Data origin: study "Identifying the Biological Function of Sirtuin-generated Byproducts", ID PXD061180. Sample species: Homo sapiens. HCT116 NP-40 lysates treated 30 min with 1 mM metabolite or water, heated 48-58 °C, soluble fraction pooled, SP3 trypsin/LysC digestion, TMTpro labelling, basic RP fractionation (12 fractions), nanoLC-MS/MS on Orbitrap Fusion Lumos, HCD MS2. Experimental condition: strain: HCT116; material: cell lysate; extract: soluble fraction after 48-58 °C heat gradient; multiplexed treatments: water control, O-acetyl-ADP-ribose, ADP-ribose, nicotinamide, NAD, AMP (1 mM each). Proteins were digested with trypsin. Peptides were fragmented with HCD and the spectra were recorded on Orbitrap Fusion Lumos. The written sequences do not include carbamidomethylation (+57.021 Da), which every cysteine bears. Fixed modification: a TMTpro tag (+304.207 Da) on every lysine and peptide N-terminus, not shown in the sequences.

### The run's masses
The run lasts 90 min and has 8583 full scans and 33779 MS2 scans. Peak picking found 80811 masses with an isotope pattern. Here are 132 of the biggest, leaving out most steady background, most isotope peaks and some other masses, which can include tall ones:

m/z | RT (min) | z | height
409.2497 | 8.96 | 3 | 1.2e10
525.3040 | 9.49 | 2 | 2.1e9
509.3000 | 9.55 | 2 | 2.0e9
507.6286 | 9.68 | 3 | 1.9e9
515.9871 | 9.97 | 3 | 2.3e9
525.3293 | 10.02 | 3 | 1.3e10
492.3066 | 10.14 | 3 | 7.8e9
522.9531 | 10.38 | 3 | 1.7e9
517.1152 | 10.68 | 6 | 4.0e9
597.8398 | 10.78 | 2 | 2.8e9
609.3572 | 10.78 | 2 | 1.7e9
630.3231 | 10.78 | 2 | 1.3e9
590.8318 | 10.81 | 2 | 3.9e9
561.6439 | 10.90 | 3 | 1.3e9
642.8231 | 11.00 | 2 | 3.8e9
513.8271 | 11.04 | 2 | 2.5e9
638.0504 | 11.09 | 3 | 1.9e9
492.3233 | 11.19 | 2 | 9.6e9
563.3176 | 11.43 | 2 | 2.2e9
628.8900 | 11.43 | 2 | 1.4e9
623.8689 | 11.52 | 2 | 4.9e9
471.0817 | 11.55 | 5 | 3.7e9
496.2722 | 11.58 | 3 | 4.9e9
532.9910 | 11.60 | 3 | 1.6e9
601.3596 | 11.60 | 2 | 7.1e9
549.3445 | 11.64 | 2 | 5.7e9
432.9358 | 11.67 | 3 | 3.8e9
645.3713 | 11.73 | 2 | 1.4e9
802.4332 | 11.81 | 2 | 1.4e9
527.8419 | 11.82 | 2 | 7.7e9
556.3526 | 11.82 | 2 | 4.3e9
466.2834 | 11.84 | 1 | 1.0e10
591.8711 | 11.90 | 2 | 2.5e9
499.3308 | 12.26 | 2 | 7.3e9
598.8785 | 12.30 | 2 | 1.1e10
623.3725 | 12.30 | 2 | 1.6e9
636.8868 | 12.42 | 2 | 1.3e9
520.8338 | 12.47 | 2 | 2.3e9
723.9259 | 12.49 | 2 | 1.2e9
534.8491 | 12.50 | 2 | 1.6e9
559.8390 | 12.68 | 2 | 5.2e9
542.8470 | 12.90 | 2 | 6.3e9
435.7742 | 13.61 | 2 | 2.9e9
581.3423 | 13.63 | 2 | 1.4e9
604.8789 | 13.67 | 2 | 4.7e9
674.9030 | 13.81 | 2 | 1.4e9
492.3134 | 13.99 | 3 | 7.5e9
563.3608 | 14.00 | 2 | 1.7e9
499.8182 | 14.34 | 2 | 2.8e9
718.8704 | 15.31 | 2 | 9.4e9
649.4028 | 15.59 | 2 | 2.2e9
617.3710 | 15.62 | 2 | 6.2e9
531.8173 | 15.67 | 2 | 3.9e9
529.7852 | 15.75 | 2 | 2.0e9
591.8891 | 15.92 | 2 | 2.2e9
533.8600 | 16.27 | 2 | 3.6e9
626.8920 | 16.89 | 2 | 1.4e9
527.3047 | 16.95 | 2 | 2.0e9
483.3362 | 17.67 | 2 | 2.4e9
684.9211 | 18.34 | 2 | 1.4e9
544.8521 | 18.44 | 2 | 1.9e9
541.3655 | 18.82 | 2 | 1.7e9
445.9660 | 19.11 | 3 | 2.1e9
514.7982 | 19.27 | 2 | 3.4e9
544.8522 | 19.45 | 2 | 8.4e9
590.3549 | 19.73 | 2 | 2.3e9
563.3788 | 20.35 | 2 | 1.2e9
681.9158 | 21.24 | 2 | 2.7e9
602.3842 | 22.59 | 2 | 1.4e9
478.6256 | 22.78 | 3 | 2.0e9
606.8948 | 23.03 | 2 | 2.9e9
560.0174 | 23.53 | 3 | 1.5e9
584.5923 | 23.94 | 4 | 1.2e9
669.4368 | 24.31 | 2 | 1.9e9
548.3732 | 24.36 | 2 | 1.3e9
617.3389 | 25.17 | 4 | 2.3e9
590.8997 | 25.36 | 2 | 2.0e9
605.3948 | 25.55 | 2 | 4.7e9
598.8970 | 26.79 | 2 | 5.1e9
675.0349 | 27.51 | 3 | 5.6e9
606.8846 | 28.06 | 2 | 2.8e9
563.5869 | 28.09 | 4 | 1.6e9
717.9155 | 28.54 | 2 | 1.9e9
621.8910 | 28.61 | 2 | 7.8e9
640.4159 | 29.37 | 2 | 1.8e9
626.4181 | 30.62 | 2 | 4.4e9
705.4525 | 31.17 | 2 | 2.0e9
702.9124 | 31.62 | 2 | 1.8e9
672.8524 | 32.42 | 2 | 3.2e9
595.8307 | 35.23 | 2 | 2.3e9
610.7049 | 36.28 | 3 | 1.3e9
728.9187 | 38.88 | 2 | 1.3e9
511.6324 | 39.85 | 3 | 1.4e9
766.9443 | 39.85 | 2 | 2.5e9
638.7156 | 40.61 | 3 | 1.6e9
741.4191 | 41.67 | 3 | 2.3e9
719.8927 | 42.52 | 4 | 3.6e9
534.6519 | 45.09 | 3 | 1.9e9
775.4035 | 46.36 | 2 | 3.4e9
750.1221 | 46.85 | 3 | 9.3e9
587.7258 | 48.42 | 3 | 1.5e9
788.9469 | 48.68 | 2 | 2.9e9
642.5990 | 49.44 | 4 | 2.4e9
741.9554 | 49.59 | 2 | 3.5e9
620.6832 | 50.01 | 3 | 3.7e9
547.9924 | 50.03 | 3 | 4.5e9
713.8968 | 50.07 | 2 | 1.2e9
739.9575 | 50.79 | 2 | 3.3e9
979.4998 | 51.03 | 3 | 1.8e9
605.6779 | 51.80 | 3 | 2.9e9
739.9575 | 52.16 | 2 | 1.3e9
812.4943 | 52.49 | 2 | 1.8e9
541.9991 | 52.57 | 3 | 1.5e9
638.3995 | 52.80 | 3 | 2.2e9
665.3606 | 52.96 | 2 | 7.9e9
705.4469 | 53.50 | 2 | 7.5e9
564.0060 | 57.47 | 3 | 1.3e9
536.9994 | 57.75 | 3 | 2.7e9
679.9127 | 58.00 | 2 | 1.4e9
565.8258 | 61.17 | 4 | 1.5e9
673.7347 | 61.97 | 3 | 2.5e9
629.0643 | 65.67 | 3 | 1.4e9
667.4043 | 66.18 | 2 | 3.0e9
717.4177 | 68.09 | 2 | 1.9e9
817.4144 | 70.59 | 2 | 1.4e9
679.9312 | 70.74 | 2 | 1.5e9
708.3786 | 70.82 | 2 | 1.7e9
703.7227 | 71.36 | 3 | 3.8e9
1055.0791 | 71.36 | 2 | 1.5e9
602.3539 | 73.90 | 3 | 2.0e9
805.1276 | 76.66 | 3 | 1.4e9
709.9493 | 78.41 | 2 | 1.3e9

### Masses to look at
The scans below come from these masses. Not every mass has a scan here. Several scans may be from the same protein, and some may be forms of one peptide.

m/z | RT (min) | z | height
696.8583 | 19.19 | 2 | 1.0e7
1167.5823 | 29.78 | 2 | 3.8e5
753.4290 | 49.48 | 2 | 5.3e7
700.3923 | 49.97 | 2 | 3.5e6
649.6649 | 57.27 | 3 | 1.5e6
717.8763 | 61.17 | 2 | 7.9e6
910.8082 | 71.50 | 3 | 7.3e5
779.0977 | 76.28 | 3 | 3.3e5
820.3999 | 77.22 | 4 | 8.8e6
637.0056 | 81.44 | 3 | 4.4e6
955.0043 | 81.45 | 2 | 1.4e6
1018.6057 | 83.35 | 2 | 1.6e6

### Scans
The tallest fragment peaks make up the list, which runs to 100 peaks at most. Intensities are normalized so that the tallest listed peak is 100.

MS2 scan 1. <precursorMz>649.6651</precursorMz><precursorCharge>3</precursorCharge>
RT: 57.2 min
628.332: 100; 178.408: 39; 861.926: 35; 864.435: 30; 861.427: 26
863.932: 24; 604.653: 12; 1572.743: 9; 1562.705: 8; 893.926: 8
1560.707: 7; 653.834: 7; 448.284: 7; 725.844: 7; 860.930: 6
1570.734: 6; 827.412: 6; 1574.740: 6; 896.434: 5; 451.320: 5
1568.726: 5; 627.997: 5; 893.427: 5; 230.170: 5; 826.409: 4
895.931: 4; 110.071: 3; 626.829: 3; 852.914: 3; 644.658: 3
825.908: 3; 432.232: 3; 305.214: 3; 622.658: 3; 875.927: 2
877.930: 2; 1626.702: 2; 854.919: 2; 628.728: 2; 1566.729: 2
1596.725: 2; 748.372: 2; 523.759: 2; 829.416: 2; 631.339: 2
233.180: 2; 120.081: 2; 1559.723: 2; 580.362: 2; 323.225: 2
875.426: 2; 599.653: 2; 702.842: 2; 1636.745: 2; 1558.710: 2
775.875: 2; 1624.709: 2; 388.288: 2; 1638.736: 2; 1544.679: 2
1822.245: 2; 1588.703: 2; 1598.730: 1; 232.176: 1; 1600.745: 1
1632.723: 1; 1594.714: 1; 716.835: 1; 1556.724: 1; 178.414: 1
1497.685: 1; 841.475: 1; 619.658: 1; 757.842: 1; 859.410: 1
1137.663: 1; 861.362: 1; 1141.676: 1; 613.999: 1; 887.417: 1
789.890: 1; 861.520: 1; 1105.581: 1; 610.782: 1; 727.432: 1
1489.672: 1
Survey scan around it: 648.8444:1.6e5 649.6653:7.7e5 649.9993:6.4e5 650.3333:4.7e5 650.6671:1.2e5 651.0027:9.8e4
Fragment annotation: y1 451.32, y2 580.36, y3 727.43, y4 841.48, y6 1105.58, y7^2 626.83, y9^2 748.37, b3-64 631.34, prec-64^3 628.33, imm F 120.08, cleaved tag 305.21
Best hit: M(ox)NEFLENFEK with a sodium ion in place of a proton (+21.982 Da) (unlocalised)
Conf.: 0.40

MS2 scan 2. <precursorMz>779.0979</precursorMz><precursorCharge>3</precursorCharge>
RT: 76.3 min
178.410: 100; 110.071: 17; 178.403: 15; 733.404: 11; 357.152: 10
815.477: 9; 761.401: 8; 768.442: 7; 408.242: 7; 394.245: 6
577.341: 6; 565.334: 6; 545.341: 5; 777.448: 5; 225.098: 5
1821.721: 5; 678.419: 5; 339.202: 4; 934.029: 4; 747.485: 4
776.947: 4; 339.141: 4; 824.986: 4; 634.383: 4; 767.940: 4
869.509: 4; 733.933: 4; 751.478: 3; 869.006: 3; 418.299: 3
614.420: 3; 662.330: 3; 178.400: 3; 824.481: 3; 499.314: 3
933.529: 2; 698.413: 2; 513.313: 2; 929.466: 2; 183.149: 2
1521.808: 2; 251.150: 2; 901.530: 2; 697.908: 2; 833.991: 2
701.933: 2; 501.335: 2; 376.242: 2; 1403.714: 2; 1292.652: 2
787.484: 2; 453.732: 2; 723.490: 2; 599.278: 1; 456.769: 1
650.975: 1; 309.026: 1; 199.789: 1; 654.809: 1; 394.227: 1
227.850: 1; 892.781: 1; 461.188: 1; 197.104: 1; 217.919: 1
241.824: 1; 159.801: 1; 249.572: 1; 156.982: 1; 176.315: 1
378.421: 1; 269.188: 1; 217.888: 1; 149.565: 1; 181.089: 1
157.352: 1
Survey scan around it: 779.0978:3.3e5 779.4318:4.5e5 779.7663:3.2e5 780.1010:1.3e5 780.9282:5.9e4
Fragment annotation: y3 357.15, y5 599.28, b1 418.30, b2 565.33, b3 678.42, b4 815.48, b4^2 408.24, b5^2 456.77, b6^2 513.31, b7^2 577.34, b9^2 697.91, b11^2 776.95, b13^2 869.01, b14^2 933.53, y3-18 339.14, y12-18 1292.65, b2-64 501.34, b3-64 614.42, b4-64 751.48, b11-18^2 767.94, b12-18^2 824.48, a4 787.48, internal PLQ 339.20, imm H 110.07, b9^2 iso1 698.41, b11^2 iso1 777.45, b12-18^2 iso1 824.99, b13^2 iso1 869.51, b14^2 iso1 934.03
Best hit: LM(ox)IHPLQIQASLAEIHSN
Conf.: 0.99

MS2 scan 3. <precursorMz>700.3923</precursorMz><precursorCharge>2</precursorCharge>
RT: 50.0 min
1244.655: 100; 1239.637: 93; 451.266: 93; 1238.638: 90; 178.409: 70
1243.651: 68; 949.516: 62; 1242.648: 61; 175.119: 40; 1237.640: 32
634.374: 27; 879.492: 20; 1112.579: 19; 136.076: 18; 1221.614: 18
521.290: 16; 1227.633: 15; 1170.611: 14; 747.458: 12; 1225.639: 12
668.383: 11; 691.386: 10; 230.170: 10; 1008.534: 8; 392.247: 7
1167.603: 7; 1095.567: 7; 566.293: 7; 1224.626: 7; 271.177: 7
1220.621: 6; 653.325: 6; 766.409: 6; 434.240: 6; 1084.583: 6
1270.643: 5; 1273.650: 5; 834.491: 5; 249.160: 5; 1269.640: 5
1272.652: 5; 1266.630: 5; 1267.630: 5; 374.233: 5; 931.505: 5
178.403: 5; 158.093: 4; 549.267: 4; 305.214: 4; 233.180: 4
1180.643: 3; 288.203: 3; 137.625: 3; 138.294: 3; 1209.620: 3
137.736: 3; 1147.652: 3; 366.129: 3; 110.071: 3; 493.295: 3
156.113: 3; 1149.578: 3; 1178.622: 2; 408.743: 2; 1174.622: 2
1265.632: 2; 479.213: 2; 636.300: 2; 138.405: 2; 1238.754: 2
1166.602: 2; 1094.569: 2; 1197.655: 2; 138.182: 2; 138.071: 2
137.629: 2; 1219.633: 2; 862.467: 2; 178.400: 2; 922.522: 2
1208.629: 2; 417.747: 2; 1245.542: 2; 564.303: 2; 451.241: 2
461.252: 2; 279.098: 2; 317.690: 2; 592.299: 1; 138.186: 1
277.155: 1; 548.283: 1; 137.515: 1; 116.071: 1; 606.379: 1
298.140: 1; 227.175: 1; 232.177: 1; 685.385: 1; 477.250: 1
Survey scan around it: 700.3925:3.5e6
Fragment annotation: y1 175.12, y2 288.20, y3 451.27, y4 566.29, y5 653.33, y6 766.41, y7 879.49, y8 1008.53, b1 392.25, b2 521.29, b3 634.37, b4 747.46, b5 834.49, b6 949.52, b7 1112.58, y1-17 158.09, y2-17 271.18, y3-17 434.24, y4-18 548.28, y4-17 549.27, y5-17 636.30, y7-17 862.47, b6-18 931.51, b7-18 1094.57, a2 493.30, a3 606.38, a7 1084.58, prec-18^2 691.39, internal SDY 366.13, internal LSDY 479.21, imm Y 136.08, cleaved tag 305.21
Best hit: SELLSDYIR
Conf.: 0.99

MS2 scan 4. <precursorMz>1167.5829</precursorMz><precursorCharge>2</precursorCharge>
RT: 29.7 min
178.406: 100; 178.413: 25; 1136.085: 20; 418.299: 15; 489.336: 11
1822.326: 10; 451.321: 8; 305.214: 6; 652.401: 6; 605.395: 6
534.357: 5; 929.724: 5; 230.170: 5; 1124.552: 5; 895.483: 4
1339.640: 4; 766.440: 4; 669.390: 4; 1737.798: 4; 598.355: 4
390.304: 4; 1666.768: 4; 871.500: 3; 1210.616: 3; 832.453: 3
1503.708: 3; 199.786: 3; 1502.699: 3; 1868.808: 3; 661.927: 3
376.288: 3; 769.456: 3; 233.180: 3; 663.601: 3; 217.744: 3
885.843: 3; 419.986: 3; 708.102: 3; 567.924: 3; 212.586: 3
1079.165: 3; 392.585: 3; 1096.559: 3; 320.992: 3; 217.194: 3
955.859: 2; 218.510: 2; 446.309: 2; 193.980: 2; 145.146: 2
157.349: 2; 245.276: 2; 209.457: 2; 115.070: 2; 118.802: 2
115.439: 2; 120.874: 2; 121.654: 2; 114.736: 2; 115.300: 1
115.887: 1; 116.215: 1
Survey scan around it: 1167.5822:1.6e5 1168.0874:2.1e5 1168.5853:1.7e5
Fragment annotation: y1 451.32, y2 598.36, y3 669.39, y4 832.45, y6 1096.56, y7 1210.62, b1 418.30, b2 489.34, b3 652.40, b4 766.44, b5 895.48, b7 1124.55, b9 1339.64, b10 1502.70, y2-64 534.36, y3-64 605.40, a1 390.30, cleaved tag 305.21, b10 iso1 1503.71
Best hit: LAYNENDNTYYAM(ox)K
Conf.: 0.99

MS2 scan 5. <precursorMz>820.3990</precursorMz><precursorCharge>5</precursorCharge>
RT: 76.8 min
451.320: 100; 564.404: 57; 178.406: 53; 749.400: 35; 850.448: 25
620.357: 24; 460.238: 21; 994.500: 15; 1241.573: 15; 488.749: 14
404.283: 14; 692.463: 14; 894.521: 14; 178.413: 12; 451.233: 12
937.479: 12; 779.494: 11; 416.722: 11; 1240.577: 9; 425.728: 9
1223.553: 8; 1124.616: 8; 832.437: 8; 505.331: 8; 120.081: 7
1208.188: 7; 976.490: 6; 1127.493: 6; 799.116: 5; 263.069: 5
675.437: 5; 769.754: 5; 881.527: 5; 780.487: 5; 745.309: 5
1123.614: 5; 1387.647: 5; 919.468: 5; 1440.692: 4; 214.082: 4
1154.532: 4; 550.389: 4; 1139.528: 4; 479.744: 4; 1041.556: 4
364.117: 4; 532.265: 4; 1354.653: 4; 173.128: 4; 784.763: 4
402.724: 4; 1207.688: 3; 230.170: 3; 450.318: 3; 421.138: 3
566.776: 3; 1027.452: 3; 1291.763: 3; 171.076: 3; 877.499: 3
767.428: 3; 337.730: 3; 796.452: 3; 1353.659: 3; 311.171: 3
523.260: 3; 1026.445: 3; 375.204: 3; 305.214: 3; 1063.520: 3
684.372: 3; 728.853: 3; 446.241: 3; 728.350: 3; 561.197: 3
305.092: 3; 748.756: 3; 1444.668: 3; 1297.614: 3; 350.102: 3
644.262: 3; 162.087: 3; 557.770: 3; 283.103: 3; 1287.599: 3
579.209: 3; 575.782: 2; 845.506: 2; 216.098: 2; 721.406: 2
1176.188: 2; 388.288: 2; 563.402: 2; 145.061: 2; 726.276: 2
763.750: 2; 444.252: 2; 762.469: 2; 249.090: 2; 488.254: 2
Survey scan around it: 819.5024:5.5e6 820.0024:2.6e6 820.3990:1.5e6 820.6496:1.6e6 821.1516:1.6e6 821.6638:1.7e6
Fragment annotation: y1 451.32, y2 564.40, y3 692.46, y4 779.49, y5 894.52, y6 1041.56, b1 404.28, b2 505.33, b3 620.36, b4 749.40, b5 850.45, b6 937.48, b7 994.50, b8 1154.53, b9 1241.57, b10 1354.65, b21^2 1297.61, y3-17 675.44, y4-17 762.47, y5-17 877.50, b5-18 832.44, b6-18 919.47, b7-18 976.49, b9-18 1223.55, a4 721.41, internal SG 145.06, internal SQ 216.10, internal TM(ox) 249.09, internal M(ox)D 263.07, internal SGC 305.09, internal M(ox)DS 350.10, internal TM(ox)D 364.12, internal GTM(ox)D 421.14, imm F 120.08, cleaved tag 305.21
Best hit: VTDETSGCSLTCAQFHPDGLIFGTGTM(ox)DSQIK
Conf.: 0.99

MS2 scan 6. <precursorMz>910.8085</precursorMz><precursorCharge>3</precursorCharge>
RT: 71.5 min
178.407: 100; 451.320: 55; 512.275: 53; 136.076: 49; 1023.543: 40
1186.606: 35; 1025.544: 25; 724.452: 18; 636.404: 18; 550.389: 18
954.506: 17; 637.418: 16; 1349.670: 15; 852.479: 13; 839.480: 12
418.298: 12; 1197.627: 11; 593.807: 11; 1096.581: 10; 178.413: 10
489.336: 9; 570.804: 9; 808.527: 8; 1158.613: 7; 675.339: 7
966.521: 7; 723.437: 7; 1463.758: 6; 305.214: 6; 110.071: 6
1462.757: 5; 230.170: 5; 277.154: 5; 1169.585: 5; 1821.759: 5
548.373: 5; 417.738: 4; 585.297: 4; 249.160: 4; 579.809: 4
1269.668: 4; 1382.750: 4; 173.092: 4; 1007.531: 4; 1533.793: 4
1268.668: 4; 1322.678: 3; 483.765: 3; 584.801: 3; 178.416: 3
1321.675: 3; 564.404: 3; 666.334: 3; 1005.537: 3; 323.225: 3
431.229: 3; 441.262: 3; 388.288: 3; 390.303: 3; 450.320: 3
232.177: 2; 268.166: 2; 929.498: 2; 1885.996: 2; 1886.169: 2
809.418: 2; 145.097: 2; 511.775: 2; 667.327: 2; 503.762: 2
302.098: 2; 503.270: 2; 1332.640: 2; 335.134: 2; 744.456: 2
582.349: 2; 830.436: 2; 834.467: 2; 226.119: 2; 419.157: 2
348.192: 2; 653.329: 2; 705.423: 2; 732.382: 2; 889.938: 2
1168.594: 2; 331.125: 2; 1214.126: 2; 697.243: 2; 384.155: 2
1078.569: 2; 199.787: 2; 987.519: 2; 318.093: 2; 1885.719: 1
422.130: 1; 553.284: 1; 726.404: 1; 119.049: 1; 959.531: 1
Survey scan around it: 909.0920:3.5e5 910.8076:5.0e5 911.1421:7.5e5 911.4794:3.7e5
Fragment annotation: y1 451.32, y2 550.39, y3 637.42, y4 724.45, y5 839.48, y6 954.51, y7 1025.54, y8 1096.58, y9 1197.63, y10 1268.67, b1 418.30, b2 489.34, b3 636.40, b4 723.44, b5 852.48, b6 966.52, b7 1023.54, b8 1186.61, b9 1349.67, b10 1462.76, b11 1533.79, y7-18 1007.53, y8-18 1078.57, b4-18 705.42, b5-18 834.47, b7-18 1005.54, b8-18 1168.59, b8-17 1169.59, b9-17 1332.64, a1 390.30, a8 1158.61, a9 1321.68, internal AT-28 145.10, internal AT 173.09, internal YL-28 249.16, internal YL 277.15, internal ADD 302.10, internal DDS 318.09, internal SEN 331.13, internal NGY 335.13, internal YLA 348.19, internal GYY 384.16, imm Y 136.08, cleaved tag 305.21, y10 iso1 1269.67, a9 iso1 1322.68, b10 iso1 1463.76
Best hit: IAFSENGYYLATAADDSSVK
Conf.: 0.99

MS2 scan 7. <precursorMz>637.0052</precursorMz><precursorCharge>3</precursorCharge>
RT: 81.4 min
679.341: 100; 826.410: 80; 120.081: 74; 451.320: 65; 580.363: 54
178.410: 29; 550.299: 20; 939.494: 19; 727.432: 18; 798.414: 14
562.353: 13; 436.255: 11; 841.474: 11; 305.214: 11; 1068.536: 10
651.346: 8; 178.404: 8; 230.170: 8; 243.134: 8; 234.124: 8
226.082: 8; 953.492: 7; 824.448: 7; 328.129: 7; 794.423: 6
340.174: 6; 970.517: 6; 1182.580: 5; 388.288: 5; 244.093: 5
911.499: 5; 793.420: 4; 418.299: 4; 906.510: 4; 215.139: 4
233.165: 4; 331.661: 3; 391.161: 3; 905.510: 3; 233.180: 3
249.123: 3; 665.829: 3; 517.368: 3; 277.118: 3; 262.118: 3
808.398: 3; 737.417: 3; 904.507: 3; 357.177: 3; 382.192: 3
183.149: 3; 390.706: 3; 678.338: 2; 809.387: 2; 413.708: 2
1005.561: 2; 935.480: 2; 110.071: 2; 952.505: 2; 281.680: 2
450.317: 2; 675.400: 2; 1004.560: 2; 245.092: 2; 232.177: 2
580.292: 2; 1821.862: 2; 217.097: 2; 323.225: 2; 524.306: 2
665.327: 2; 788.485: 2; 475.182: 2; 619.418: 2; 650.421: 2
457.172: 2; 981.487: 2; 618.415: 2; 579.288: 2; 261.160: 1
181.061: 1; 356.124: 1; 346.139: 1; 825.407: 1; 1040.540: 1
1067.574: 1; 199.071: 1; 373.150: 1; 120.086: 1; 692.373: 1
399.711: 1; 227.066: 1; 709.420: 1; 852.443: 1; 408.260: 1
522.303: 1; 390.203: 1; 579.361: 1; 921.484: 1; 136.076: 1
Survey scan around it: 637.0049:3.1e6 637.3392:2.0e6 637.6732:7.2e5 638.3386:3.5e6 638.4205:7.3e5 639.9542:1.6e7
Fragment annotation: y1 451.32, y2 580.36, y3 727.43, y4 841.47, y5 970.52, b1 436.26, b2 550.30, b3 679.34, b4 826.41, b5 939.49, b6 1068.54, b7 1182.58, y2-18 562.35, y2-18^2 281.68, y3-18 709.42, y4-17 824.45, y5-18 952.51, y5-17 953.49, b4-18 808.40, b4-17 809.39, b5-18 921.48, a1 408.26, a2 522.30, a3 651.35, a4 798.41, a5 911.50, a6 1040.54, internal LE-28 215.14, internal NE-18 226.08, internal FL-28 233.17, internal NF-28 234.12, internal LE 243.13, internal NE 244.09, internal EF-28 249.12, internal FL 261.16, internal NF 262.12, internal EF 277.12, internal LEN 357.18, internal NEF-18 373.15, internal EFL 390.20, internal NEF 391.16, imm F 120.08, cleaved tag 305.21
Best hit: MNEFLENFEK
Conf.: 0.99

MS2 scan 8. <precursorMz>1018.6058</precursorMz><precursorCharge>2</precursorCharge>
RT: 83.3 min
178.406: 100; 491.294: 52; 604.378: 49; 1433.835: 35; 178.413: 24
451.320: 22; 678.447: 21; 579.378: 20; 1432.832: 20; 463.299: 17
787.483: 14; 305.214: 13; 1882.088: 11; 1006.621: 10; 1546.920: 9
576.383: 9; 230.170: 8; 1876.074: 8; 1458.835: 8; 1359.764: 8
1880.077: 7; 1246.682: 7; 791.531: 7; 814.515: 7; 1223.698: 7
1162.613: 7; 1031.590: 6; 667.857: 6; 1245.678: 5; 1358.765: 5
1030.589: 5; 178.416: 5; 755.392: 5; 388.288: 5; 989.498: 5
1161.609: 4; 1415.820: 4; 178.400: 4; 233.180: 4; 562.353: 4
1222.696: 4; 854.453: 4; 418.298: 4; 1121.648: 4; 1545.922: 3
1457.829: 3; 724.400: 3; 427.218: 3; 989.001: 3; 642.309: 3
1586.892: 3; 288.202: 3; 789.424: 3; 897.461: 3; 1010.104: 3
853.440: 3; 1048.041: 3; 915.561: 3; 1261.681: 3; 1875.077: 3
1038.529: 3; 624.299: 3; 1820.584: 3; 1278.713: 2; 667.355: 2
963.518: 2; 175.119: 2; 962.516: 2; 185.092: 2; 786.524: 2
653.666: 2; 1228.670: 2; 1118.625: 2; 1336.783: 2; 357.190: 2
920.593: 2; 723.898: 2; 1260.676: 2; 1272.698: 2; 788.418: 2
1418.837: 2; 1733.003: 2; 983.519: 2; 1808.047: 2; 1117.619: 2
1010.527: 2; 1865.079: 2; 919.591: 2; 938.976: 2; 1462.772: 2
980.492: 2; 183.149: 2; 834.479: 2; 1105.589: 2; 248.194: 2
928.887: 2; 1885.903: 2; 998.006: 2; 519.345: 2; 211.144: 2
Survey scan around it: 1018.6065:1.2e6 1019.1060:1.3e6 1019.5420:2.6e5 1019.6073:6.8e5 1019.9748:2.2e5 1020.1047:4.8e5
Fragment annotation: y1 451.32, y2 579.38, y3 678.45, y4 791.53, y5 919.59, y6 1006.62, y7 1121.65, y8 1222.70, y10 1432.83, y11 1545.92, b1 491.29, b2 604.38, b4 814.52, b5 915.56, b6 1030.59, b7 1117.62, b8 1245.68, b9 1358.77, b10 1457.83, y2-17 562.35, a1 463.30, a2 576.38, a4 786.52, internal PLTD 427.22, internal PLTDSQ 642.31, cleaved tag 305.21, y5 iso1 920.59, b6 iso1 1031.59, b7 iso1 1118.63, b8 iso1 1246.68, b9 iso1 1359.76
Best hit: WLPLTDSQIVQK
Conf.: 0.99

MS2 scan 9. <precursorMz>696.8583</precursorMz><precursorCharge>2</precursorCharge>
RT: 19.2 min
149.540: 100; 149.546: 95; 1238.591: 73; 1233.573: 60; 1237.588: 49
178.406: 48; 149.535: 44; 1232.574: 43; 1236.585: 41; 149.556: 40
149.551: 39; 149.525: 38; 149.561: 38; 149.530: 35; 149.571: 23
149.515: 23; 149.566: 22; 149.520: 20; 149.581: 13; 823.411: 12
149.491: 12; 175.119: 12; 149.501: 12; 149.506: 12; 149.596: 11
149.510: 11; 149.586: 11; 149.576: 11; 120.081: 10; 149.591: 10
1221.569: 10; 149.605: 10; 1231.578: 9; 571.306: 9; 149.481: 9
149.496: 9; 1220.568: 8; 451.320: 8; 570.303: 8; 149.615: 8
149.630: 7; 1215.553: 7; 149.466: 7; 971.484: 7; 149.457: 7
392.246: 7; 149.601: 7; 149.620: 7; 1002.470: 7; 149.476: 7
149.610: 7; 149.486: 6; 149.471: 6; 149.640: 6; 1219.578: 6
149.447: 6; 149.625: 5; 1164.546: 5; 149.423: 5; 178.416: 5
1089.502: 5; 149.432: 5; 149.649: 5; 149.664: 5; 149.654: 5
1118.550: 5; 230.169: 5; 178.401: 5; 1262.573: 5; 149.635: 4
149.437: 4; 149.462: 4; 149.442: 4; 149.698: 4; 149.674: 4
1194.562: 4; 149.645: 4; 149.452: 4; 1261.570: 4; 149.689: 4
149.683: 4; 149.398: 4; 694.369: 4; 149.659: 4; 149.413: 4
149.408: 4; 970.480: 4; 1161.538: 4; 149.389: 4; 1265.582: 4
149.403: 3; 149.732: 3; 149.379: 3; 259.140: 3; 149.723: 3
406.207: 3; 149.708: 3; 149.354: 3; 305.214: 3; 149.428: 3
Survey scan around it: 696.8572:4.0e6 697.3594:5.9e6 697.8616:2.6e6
Fragment annotation: y1 175.12, y4 570.30, b1 392.25, b5 694.37, b6 823.41, b7 970.48, y2-17 259.14, y3-17 406.21, imm F 120.08, cleaved tag 305.21
Best hit: SSGGTEFFTR
Conf.: 0.90

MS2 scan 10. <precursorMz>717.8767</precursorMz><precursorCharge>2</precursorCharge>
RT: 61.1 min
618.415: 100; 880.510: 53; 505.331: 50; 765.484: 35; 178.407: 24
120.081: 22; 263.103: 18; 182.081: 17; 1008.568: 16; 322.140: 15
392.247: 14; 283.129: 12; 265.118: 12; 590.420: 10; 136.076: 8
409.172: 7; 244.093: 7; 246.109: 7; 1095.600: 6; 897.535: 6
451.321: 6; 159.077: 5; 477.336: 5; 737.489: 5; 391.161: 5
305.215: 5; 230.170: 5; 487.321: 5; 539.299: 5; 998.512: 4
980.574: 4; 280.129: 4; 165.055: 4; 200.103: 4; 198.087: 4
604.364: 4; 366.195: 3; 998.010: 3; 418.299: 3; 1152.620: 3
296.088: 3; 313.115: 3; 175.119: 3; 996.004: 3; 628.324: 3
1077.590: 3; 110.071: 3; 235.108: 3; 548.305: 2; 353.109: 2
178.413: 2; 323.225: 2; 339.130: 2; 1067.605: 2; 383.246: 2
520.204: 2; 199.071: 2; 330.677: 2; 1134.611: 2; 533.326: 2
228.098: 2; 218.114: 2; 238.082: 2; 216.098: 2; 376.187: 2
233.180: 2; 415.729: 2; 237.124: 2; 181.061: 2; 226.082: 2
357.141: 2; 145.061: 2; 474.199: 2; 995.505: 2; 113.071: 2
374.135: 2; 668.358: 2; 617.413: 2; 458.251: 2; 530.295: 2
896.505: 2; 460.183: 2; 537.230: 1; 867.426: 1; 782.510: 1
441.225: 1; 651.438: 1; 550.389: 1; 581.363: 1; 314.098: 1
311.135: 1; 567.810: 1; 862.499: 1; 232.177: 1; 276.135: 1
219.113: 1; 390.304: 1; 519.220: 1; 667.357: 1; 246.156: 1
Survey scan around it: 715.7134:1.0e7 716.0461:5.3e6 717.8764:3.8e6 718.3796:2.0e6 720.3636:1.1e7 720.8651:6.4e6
Fragment annotation: y1 182.08, y2 283.13, b1 392.25, b2 505.33, b3 618.42, b4 765.48, b5 880.51, b6 1008.57, b7 1095.60, b8 1152.62, y2-18 265.12, y3-18 322.14, y4-18 409.17, y5-18 537.23, b2-18 487.32, b5-18 862.50, b7-18 1077.59, b8-18 1134.61, a2 477.34, a3 590.42, a4 737.49, a6 980.57, a7 1067.61, internal SG 145.06, internal GT 159.08, internal QS-18 198.09, internal QS 216.10, internal SGT-18 228.10, internal FD-28 235.11, internal DQ 244.09, internal SGT 246.11, internal FD 263.10, internal IFD 376.19, internal FDQ 391.16, imm F 120.08, imm Y 136.08, cleaved tag 305.22
Best hit: SLIFDQSGTY
Conf.: 0.99

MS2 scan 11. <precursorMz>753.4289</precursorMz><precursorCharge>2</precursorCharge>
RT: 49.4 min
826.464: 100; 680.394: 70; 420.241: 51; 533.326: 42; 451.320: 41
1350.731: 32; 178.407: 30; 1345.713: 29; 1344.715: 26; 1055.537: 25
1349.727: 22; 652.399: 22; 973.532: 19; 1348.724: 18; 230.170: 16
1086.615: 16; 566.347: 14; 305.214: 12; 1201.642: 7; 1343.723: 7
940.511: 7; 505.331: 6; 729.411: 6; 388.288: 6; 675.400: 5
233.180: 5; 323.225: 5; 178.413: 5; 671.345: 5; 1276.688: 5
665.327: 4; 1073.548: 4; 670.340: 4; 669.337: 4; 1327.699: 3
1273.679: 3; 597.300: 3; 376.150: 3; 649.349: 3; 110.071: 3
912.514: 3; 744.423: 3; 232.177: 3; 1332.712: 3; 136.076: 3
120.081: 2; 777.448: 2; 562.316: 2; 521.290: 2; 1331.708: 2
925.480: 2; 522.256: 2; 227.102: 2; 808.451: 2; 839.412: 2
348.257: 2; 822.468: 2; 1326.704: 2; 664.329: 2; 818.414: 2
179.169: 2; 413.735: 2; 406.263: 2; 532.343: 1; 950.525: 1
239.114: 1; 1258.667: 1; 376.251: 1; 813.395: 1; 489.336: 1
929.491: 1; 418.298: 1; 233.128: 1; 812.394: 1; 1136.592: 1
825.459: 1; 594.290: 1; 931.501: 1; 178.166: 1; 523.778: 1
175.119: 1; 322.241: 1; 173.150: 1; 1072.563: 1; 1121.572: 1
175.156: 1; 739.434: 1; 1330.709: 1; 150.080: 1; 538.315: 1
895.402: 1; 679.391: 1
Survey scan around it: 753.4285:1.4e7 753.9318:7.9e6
Fragment annotation: y1 451.32, y2 566.35, y3 729.41, y4 826.46, y4^2 413.74, y5 973.53, y6 1086.62, b1 420.24, b2 533.33, b3 680.39, b4 777.45, b5 940.51, b6 1055.54, y4-18 808.45, a2 505.33, a3 652.40, a5 912.51, prec-18^2 744.42, internal PYD 376.15, imm F 120.08, imm Y 136.08, cleaved tag 305.21
Best hit: DLFPYDK
Conf.: 0.99

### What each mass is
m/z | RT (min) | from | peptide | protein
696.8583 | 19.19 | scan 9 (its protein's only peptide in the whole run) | SSGGTEFFTR | FAM83G (rests on one peptide)
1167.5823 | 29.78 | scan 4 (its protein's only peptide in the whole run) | LAYNENDNTYYAM(ox)K | CAMKK2 (rests on one peptide)
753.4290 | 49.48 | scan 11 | DLFPYDK | HDGFL2
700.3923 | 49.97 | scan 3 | SELLSDYIR | SNX2
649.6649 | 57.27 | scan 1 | M(ox)NEFLENFEK, carrying a sodium ion in place of a proton (+21.982 Da) at an undetermined site (only a guess) | NIPSNAP3A, if the peptide is right
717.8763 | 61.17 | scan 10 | SLIFDQSGTY | PRPF19
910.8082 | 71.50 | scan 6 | IAFSENGYYLATAADDSSVK | PRPF19
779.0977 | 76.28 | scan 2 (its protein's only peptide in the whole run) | LM(ox)IHPLQIQASLAEIHSN | UBR3 (rests on one peptide)
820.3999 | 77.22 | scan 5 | VTDETSGCSLTCAQFHPDGLIFGTGTM(ox)DSQIK | PRPF19
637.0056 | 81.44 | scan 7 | MNEFLENFEK | NIPSNAP3A
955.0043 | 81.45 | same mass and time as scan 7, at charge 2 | MNEFLENFEK | NIPSNAP3A
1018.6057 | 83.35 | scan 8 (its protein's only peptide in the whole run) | WLPLTDSQIVQK | ACIN1 (rests on one peptide)

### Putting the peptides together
- Scans 5, 6 and 10: 3 peptides of Pre-mRNA-processing factor 19 (PRPF19, Q9UMS4). These scans cover residues 344-375, 398-417 and 440-449 of its 504 residues.